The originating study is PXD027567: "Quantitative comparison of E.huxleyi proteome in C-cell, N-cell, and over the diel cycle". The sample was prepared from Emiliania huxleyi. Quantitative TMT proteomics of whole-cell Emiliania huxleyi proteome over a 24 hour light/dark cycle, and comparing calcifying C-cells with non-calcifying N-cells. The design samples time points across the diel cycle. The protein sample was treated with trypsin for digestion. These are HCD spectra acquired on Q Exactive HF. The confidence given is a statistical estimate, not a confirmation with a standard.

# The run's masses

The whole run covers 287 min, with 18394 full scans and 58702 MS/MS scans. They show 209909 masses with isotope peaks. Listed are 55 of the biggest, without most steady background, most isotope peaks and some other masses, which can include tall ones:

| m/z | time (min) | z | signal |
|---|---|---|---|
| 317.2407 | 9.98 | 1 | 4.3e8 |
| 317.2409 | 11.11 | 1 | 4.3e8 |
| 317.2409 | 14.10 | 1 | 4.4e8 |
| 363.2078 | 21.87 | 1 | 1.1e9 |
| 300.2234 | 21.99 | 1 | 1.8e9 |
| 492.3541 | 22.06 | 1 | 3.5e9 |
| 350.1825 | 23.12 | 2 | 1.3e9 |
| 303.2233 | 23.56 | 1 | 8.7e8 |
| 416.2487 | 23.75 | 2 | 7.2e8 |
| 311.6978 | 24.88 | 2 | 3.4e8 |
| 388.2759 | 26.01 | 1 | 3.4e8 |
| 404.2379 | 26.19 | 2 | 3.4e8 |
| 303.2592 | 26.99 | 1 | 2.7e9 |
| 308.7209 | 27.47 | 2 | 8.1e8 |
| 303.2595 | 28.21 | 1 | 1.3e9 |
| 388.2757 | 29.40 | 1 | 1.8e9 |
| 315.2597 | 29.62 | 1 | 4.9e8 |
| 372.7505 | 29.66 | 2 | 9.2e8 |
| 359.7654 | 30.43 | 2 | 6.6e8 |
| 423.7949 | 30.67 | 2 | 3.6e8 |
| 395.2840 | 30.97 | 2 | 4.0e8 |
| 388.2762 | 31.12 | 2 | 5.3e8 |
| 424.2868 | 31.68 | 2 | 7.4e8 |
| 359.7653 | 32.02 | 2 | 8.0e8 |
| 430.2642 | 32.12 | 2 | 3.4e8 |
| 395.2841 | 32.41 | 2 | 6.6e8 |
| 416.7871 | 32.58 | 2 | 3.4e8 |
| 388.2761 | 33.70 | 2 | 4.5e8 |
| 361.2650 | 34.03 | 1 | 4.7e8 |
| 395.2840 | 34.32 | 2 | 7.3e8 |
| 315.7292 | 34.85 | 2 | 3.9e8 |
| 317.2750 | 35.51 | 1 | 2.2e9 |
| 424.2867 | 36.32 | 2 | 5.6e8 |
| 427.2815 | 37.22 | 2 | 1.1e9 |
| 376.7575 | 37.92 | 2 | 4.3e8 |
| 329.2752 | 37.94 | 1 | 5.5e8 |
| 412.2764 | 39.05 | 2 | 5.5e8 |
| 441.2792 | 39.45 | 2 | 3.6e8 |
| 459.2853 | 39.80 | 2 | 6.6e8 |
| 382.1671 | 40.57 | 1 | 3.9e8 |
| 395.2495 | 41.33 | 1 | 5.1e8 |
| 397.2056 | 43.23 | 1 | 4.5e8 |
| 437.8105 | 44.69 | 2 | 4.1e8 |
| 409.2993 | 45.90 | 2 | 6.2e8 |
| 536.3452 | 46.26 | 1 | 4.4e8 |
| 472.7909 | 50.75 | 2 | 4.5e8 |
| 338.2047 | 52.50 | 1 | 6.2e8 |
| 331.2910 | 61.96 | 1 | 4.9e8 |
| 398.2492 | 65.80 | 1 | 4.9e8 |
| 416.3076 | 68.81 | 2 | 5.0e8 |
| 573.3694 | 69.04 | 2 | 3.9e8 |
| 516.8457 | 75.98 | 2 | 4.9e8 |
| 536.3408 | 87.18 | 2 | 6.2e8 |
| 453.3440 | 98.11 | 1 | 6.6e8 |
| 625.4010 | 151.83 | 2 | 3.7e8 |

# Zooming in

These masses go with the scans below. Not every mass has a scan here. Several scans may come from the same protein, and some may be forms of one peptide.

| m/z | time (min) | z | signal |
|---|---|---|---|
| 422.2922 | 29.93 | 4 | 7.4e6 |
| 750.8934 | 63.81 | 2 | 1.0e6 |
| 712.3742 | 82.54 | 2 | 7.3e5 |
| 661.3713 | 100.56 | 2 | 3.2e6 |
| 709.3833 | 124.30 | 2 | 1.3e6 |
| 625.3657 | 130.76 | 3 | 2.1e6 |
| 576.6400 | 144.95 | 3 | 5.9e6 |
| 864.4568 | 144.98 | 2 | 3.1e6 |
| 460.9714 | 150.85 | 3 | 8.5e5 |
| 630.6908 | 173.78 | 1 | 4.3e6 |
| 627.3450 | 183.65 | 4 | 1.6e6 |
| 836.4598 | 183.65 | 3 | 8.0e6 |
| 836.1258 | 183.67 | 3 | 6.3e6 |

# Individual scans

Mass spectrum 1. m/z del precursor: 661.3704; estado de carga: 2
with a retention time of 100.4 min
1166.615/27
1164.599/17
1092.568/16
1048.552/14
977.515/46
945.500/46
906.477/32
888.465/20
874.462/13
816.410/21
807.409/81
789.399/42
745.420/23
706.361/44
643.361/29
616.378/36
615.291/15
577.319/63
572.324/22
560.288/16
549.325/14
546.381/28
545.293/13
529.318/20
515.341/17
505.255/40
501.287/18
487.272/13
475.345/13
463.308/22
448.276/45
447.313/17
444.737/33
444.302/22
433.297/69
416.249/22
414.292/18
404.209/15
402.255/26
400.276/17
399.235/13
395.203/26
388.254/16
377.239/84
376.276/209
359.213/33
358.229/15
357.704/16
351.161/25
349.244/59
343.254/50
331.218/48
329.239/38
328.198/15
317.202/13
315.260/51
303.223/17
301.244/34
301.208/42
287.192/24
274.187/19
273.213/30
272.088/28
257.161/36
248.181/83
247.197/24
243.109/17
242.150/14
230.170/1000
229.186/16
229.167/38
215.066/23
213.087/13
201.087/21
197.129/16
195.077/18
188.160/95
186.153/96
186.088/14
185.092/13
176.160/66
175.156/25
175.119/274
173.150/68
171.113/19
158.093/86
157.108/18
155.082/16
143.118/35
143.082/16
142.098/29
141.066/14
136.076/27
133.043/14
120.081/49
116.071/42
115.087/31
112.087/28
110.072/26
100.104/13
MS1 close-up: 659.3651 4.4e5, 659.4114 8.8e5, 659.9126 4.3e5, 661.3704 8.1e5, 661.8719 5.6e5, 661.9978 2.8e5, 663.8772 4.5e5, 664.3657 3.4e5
Suggested sequence: (tmt)-FAEETVAAVR
P(correct): 0.99
Not ruled out: none
Source protein: PABS domain-containing protein (EHUX00137_LOCUS5002, A0A6S9STB3)
Matched peaks: 175.12 = y1, 274.19 = y2, 616.38 = y6, 745.42 = y7, 874.46 = y8, 945.50 = y9, 377.24 = b1, 448.28 = b2, 577.32 = b3, 706.36 = b4, 807.41 = b5, 906.48 = b6, 977.52 = b7, 1048.55 = b8, 157.11 = y1-H2O, 158.09 = y1-NH3, 257.16 = y2-NH3, 328.20 = y3-NH3, 399.24 = y4-NH3, 789.40 = b5-H2O, 888.47 = b6-H2O, 349.24 = a1, 549.33 = a3, 242.15 = internal VAA, 112.09 = Imm-R-NH3, 120.08 = Imm-F, 230.17 = intact tag

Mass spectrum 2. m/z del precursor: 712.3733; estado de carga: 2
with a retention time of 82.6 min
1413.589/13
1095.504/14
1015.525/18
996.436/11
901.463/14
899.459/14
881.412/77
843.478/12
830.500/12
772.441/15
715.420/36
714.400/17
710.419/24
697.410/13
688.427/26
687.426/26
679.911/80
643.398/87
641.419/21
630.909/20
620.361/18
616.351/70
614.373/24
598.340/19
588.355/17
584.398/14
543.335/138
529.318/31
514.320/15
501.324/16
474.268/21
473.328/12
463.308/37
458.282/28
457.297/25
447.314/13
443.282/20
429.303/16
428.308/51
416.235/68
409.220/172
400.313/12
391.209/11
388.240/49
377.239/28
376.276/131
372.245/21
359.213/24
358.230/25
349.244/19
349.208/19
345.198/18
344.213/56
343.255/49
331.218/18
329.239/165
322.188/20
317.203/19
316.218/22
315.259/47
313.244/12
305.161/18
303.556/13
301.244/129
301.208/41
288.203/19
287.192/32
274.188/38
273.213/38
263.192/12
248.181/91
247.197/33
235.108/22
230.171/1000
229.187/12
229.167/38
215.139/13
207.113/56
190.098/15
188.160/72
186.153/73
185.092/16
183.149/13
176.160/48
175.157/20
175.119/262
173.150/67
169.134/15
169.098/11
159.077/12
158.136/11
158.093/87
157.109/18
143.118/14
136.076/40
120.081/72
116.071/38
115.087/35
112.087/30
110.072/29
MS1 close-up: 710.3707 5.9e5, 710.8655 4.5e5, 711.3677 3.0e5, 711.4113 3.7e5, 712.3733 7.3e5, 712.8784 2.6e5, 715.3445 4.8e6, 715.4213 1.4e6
Suggested sequence: (tmt)-VVDATGAGDSFR
P(correct): 0.99
Not ruled out: none
Source protein: Carbohydrate kinase PfkB domain-containing protein (EMIHUDRAFT_64930, R1EBP4)
Matched peaks: 175.12 = y1, 322.19 = y2, 409.22 = y3, 881.41 = y9, 996.44 = y10, 1095.50 = y11, 329.24 = b1, 428.31 = b2, 543.34 = b3, 614.37 = b4, 715.42 = b5, 772.44 = b6, 843.48 = b7, 1015.53 = b9, 157.11 = y1-H2O, 158.09 = y1-NH3, 305.16 = y2-NH3, 391.21 = y3-H2O, 697.41 = b5-H2O, 301.24 = a1, 400.31 = a2, 687.43 = a5, 112.09 = Imm-R-NH3, 120.08 = Imm-F, 230.17 = intact tag

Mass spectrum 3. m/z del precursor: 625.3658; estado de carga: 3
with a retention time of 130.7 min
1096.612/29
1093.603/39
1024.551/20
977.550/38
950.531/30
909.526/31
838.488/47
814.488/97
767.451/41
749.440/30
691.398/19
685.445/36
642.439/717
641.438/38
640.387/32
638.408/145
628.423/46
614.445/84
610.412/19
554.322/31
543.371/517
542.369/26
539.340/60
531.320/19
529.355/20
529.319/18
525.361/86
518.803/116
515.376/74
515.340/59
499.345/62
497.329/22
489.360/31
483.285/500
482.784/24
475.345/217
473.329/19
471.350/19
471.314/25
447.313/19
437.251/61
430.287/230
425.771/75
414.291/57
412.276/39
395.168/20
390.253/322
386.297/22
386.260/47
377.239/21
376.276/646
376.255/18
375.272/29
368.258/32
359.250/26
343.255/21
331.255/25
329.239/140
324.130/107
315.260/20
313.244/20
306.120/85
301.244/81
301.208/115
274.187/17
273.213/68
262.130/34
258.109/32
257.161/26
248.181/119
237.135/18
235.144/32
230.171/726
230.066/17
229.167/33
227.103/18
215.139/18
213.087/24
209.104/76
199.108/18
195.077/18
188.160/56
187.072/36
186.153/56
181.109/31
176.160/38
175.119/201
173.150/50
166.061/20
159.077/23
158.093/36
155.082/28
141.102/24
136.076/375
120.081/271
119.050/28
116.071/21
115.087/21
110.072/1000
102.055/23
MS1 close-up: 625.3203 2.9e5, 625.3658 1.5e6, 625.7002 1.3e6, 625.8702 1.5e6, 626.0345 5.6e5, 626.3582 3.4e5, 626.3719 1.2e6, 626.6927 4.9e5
Suggested sequence: (tmt)-VTLVHADAAEYVK(tmt)
P(correct): 0.99
Not ruled out: none
Source protein: PABS domain-containing protein (EHUX00137_LOCUS5002, A0A6S9STB3)
Matched peaks: 376.28 = y1, 475.35 = y2, 638.41 = y3, 767.45 = y4, 838.49 = y5, 909.53 = y6, 1024.55 = y7, 329.24 = b1, 430.29 = b2, 543.37 = b3, 642.44 = b4, 390.25 = b5++, 425.77 = b6++, 483.29 = b7++, 518.80 = b8++, 554.32 = b9++, 359.25 = y1-NH3, 749.44 = y4-H2O, 412.28 = b2-H2O, 525.36 = b3-H2O, 301.24 = a1, 515.38 = a3, 614.45 = a4, 159.08 = internal AD-CO, 181.11 = internal HA-CO, 187.07 = internal AD, 209.10 = internal HA, 215.14 = internal TL, 237.14 = internal VH, 258.11 = internal ADA, 324.13 = internal HAD, 395.17 = internal HADA, 102.06 = Imm-E, 110.07 = Imm-H, 136.08 = Imm-Y, 230.17 = intact tag

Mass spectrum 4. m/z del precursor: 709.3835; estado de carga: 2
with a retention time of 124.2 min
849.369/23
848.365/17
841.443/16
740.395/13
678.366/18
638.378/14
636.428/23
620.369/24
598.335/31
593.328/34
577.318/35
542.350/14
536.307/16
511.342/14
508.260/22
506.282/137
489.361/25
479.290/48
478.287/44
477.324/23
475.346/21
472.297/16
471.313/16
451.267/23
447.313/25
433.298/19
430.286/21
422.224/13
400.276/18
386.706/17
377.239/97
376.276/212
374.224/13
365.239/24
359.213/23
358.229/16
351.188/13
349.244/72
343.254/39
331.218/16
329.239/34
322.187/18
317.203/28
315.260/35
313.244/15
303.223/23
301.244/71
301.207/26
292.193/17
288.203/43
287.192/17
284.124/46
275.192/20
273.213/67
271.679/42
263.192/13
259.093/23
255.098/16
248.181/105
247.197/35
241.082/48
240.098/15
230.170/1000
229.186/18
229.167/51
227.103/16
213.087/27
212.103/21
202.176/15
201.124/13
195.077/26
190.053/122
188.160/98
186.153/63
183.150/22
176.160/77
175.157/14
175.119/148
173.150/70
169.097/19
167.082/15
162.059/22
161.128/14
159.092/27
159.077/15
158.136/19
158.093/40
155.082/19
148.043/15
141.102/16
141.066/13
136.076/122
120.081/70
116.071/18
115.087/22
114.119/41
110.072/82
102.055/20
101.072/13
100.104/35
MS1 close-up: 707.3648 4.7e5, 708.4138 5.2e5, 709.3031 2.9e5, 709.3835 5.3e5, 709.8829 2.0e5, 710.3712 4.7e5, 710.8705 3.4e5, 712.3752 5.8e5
Suggested sequence: (tmt)-FEATFGC(cam)K(tmt)
P(correct): 0.95
Not ruled out: none
Source protein: Uncharacterized protein (EMIHUDRAFT_462339, R1FCJ7)
Matched peaks: 376.28 = y1, 536.31 = y2, 593.33 = y3, 740.40 = y4, 841.44 = y5, 377.24 = b1, 506.28 = b2, 577.32 = b3, 678.37 = b4, 349.24 = a1, 478.29 = a2, 102.06 = Imm-E, 120.08 = Imm-F, 230.17 = intact tag

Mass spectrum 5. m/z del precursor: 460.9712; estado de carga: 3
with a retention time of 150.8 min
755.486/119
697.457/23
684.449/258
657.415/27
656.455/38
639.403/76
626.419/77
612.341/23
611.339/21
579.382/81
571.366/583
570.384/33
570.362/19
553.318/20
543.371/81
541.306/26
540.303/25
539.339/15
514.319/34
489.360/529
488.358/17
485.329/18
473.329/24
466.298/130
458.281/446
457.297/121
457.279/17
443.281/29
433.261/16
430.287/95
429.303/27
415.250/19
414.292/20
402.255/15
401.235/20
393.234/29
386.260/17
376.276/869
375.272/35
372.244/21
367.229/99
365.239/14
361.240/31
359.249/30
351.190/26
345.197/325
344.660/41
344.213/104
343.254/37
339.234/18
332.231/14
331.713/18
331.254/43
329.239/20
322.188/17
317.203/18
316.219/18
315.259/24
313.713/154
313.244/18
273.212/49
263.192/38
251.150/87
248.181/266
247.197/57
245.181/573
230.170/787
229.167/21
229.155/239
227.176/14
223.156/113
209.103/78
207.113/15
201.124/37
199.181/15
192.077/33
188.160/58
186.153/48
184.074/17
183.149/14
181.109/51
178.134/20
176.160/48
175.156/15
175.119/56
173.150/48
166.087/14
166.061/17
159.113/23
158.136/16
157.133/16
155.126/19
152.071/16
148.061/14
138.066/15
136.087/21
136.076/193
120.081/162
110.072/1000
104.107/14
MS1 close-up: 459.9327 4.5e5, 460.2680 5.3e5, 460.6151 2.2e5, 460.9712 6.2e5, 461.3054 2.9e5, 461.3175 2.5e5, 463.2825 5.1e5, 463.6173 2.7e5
Suggested sequence: (tmt)-DLLLAHLK(tmt)
P(correct): 0.90
Not ruled out: none
Source protein: Mannose-1-phosphate guanylyltransferase (EMIHUDRAFT_354141, R1EY84)
Matched peaks: 376.28 = y1, 489.36 = y2, 245.18 = y2++, 626.42 = y3, 313.71 = y3++, 697.46 = y4, 345.20 = b1, 458.28 = b2, 571.37 = b3, 684.45 = b4, 755.49 = b5, 359.25 = y1-NH3, 317.20 = a1, 430.29 = a2, 543.37 = a3, 656.46 = a4, 181.11 = internal AH-CO, 199.18 = internal LL-CO, 209.10 = internal AH, 223.16 = internal HL-CO, 227.18 = internal LL, 251.15 = internal HL, 322.19 = internal LAH, 110.07 = Imm-H, 230.17 = intact tag

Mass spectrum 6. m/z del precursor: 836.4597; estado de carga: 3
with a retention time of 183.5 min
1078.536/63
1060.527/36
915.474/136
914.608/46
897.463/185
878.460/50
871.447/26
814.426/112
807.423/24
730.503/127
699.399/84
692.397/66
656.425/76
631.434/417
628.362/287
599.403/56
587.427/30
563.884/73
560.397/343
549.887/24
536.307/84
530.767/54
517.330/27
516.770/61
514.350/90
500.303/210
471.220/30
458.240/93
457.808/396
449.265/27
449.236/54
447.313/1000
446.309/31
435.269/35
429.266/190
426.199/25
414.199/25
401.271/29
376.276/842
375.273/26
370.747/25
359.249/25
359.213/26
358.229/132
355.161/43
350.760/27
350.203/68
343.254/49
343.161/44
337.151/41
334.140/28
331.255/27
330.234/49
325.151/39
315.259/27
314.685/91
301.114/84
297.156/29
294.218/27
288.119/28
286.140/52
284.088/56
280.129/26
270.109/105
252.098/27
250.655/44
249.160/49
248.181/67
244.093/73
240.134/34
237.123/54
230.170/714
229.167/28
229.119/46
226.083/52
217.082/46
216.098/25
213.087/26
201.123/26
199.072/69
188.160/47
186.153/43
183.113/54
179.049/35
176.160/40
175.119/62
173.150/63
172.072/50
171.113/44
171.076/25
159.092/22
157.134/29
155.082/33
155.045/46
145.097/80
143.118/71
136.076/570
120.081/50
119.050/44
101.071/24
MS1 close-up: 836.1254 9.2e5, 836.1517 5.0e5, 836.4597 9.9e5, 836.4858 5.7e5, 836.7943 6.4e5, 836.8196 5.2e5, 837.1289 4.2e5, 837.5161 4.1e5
Suggested sequence: (tmt)-QAAQADTYIDGLGNEVAIAK(tmt) with an M+1 precursor
P(correct): 0.99
Not ruled out: none
Source protein: Putative ABC transporter (EMIHUDRAFT_438642, R1BBE1)
Matched peaks: 376.28 = y1, 447.31 = y2, 560.40 = y3, 631.43 = y4, 730.50 = y5, 358.23 = b1, 429.27 = b2, 500.30 = b3, 628.36 = b4, 699.40 = b5, 814.43 = b6, 915.47 = b7, 1078.54 = b8, 359.25 = y1-NH3, 897.46 = b7-H2O, 1060.53 = b8-H2O, 330.23 = a1, 401.27 = a2, 143.12 = internal GL-CO, 171.11 = internal GL, 172.07 = internal GN, 199.07 = internal DT-H2O, 201.12 = internal ID-CO, 216.10 = internal NE-CO, 217.08 = internal DT, 226.08 = internal NE-H2O, 229.12 = internal ID, 244.09 = internal NE, 270.11 = internal ADT-H2O, 286.14 = internal IDG, 288.12 = internal ADT, 301.11 = internal GNE, 325.15 = internal NEV-H2O, 343.16 = internal NEV, 414.20 = internal LGNE, 101.07 = Imm-Q, 136.08 = Imm-Y, 230.17 = intact tag

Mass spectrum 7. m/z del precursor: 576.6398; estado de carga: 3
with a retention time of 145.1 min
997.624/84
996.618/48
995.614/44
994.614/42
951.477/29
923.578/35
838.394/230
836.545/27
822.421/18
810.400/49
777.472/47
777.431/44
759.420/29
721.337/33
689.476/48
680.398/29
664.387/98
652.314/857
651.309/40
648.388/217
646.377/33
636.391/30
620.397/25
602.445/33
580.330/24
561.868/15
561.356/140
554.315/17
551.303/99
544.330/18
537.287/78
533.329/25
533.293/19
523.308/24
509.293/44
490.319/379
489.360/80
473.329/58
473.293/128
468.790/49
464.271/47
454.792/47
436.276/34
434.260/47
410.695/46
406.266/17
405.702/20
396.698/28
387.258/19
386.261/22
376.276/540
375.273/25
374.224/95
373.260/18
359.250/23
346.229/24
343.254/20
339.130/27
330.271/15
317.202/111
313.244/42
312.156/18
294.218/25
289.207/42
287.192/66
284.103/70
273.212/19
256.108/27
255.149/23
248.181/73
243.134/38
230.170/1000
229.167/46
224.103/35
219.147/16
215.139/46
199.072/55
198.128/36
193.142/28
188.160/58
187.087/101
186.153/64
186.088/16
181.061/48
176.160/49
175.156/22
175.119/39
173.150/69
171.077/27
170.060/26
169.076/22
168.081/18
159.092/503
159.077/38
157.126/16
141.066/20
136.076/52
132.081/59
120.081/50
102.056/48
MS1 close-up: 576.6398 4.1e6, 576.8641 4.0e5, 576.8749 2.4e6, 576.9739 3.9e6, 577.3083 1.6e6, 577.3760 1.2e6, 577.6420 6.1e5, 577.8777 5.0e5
Suggested sequence: (tmt)-GSYDWLESANK(tmt)
P(correct): 0.99
Not ruled out: none
Source protein: Putative ABC transporter (EMIHUDRAFT_438642, R1BBE1)
Matched peaks: 376.28 = y1, 490.32 = y2, 561.36 = y3, 648.39 = y4, 777.43 = y5, 287.19 = b1, 374.22 = b2, 537.29 = b3, 652.31 = b4, 838.39 = b5, 951.48 = b6, 359.25 = y1-NH3, 473.29 = y2-NH3, 544.33 = y3-NH3, 759.42 = y5-H2O, 346.23 = a2, 509.29 = a3, 810.40 = a5, 141.07 = internal SA-H2O, 159.08 = internal SA, 186.09 = internal AN, 215.14 = internal LE-CO, 243.13 = internal LE, 102.06 = Imm-E, 136.08 = Imm-Y, 159.09 = Imm-W, 230.17 = intact tag

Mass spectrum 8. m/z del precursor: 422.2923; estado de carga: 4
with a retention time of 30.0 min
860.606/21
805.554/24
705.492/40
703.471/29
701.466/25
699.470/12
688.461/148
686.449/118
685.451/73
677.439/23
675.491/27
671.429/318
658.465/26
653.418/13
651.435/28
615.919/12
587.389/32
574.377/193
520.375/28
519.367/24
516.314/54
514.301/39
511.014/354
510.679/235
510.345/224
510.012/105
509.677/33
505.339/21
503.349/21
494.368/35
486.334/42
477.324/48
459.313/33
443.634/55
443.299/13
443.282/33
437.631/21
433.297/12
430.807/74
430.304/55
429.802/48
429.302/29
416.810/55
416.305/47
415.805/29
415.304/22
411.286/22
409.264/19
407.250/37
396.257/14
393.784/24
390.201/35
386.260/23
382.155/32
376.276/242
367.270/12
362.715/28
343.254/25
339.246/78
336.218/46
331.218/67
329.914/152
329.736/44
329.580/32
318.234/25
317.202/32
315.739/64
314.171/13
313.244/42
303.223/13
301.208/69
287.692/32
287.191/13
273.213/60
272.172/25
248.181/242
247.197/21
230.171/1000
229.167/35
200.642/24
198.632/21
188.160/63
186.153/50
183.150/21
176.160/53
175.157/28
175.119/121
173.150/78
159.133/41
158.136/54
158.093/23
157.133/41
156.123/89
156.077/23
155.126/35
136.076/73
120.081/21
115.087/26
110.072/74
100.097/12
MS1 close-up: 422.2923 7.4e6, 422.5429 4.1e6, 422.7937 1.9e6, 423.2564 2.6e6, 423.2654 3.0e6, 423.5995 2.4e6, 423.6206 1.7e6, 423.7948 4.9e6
Suggested sequence: (tmt)-AK(tmt)K(tmt)PPTK(tmt)
P(correct): 0.99
Not ruled out: none
Source protein: Putative ABC transporter (EMIHUDRAFT_438642, R1BBE1)
Matched peaks: 376.28 = y1, 477.32 = y2, 574.38 = y3, 287.69 = y3++, 671.43 = y4, 336.22 = y4++, 301.21 = b1, 658.47 = b2, 329.74 = b2++, 339.25 = b3+++, 437.63 = b6+++, 459.31 = y2-H2O, 653.42 = y4-H2O, 273.21 = a1, 230.17 = intact tag

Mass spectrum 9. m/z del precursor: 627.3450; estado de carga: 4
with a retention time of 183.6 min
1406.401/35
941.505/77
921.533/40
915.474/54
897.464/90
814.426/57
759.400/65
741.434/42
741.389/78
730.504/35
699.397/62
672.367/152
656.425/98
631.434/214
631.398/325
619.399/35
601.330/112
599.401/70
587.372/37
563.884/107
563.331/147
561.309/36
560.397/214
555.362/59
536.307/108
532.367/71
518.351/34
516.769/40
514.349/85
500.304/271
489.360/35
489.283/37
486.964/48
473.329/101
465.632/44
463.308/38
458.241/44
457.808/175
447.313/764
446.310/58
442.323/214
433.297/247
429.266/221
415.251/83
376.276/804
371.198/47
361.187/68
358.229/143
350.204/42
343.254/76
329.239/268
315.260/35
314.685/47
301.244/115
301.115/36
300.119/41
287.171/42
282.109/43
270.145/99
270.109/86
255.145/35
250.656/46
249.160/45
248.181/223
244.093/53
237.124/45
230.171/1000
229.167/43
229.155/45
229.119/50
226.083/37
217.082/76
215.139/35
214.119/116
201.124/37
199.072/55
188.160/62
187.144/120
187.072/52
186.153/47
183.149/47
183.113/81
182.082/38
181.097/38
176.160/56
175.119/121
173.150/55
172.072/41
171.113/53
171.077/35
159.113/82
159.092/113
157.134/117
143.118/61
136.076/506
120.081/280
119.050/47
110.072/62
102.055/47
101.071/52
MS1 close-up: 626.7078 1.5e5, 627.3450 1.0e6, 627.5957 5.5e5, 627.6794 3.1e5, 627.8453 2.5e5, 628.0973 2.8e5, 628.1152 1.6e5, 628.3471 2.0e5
Suggested sequence: (tmt)-QAAQADTYIDGLGNEVAIAK(tmt)
P(correct): 0.99
Not ruled out: none
Source protein: Putative ABC transporter (EMIHUDRAFT_438642, R1BBE1)
Matched peaks: 376.28 = y1, 447.31 = y2, 560.40 = y3, 631.43 = y4, 730.50 = y5, 358.23 = b1, 429.27 = b2, 500.30 = b3, 699.40 = b5, 814.43 = b6, 915.47 = b7, 897.46 = b7-H2O, 301.12 = internal GNE, 101.07 = Imm-Q, 102.06 = Imm-E, 136.08 = Imm-Y, 230.17 = intact tag

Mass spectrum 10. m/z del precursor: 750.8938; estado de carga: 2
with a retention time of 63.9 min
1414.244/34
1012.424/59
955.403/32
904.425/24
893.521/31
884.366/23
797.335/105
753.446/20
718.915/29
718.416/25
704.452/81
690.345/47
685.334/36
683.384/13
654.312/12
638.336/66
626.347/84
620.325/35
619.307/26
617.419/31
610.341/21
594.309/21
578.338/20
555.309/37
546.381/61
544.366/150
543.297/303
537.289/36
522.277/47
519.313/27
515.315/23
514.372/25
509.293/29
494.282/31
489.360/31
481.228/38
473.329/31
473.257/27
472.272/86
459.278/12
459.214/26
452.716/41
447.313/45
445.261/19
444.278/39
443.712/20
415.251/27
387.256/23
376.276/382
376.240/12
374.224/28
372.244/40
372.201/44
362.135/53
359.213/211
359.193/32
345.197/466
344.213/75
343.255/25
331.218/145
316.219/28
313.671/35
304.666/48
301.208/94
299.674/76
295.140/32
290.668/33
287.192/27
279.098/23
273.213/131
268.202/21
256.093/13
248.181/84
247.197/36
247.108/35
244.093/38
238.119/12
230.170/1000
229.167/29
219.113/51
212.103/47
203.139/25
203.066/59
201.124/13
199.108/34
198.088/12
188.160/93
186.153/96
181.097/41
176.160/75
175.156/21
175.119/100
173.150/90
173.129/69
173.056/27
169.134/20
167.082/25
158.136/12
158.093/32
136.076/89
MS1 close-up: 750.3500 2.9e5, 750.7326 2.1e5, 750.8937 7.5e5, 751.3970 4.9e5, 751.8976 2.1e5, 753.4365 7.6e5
Suggested sequence: (tmt)-EYC(cam)DSAGIK(tmt)
P(correct): 0.99
Not ruled out: none
Source protein: tyrosine--tRNA ligase (EMIHUDRAFT_68570, R1BCJ6)
Matched peaks: 376.28 = y1, 489.36 = y2, 546.38 = y3, 617.42 = y4, 704.45 = y5, 359.21 = b1, 522.28 = b2, 797.34 = b4, 884.37 = b5, 955.40 = b6, 1012.42 = b7, 344.21 = y5-NH3++, 331.22 = a1, 494.28 = a2, 654.31 = a3, 136.08 = Imm-Y, 230.17 = intact tag

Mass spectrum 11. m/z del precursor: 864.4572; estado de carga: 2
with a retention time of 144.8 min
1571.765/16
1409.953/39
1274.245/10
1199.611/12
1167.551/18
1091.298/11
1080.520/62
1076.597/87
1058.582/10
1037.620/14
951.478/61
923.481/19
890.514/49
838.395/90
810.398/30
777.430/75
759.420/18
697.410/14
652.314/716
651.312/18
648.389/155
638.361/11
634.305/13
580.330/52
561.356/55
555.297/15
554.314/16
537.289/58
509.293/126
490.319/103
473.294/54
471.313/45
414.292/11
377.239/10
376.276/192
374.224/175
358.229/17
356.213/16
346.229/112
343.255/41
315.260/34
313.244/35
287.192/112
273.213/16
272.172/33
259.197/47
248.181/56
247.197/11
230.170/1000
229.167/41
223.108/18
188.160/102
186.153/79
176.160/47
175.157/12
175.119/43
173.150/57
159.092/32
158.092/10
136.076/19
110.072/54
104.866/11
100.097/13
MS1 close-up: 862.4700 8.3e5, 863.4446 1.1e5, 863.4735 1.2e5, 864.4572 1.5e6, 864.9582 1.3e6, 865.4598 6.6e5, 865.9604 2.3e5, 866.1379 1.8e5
Same neutral mass as scan 7, in a different charge state and at about the same time. Recurring here: that scan's b4, b5, b6, y1, y2, y3, y4 and y5.
Suggested sequence: (tmt)-GSYDWLESANK(tmt)
P(correct): 0.99
Not ruled out: none
Source protein: Putative ABC transporter (EMIHUDRAFT_438642, R1BBE1)
Matched peaks: 376.28 = y1, 490.32 = y2, 561.36 = y3, 648.39 = y4, 777.43 = y5, 890.51 = y6, 1076.60 = y7, 287.19 = b1, 374.22 = b2, 537.29 = b3, 652.31 = b4, 838.40 = b5, 951.48 = b6, 1080.52 = b7, 1167.55 = b8, 473.29 = y2-NH3, 759.42 = y5-H2O, 1058.58 = y7-H2O, 356.21 = b2-H2O, 634.31 = b4-H2O, 259.20 = a1, 346.23 = a2, 509.29 = a3, 810.40 = a5, 923.48 = a6, 136.08 = Imm-Y, 159.09 = Imm-W, 230.17 = intact tag

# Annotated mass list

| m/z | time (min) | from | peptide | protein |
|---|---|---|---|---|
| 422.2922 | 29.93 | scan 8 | (tmt)-AK(tmt)K(tmt)PPTK(tmt) | Putative ABC transporter (R1BBE1) |
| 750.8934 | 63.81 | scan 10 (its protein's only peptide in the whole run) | (tmt)-EYC(cam)DSAGIK(tmt) | tyrosine--tRNA ligase (R1BCJ6) (rests on one peptide) |
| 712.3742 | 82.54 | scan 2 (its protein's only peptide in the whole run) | (tmt)-VVDATGAGDSFR | Carbohydrate kinase PfkB domain-containing protein (R1EBP4) (rests on one peptide) |
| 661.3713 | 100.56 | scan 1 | (tmt)-FAEETVAAVR | PABS domain-containing protein (A0A6S9STB3) |
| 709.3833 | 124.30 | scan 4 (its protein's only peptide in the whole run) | (tmt)-FEATFGC(cam)K(tmt) | Uncharacterized protein (R1FCJ7) (rests on one peptide) |
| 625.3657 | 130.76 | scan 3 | (tmt)-VTLVHADAAEYVK(tmt) | PABS domain-containing protein (A0A6S9STB3) |
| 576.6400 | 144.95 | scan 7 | (tmt)-GSYDWLESANK(tmt) | Putative ABC transporter (R1BBE1) |
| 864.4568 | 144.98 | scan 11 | (tmt)-GSYDWLESANK(tmt) | Putative ABC transporter (R1BBE1) |
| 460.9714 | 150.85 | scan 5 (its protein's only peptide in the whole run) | (tmt)-DLLLAHLK(tmt) | Mannose-1-phosphate guanylyltransferase (R1EY84) (rests on one peptide) |
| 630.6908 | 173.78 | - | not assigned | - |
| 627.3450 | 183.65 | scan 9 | (tmt)-QAAQADTYIDGLGNEVAIAK(tmt) | Putative ABC transporter (R1BBE1) |
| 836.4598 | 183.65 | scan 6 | (tmt)-QAAQADTYIDGLGNEVAIAK(tmt) with an M+1 precursor | Putative ABC transporter (R1BBE1) |
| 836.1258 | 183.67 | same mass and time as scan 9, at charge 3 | (tmt)-QAAQADTYIDGLGNEVAIAK(tmt) | Putative ABC transporter (R1BBE1) |

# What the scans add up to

- Scans 1 and 3: 2 peptides of PABS domain-containing protein (EHUX00137_LOCUS5002, A0A6S9STB3). These scans cover residues 137-149 and 279-288 of its 329 residues.
- Scans 6, 7, 8, 9 and 11: 3 peptides of Putative ABC transporter (EMIHUDRAFT_438642, R1BBE1). These scans cover residues 794-804 and 809-835 of its 870 residues.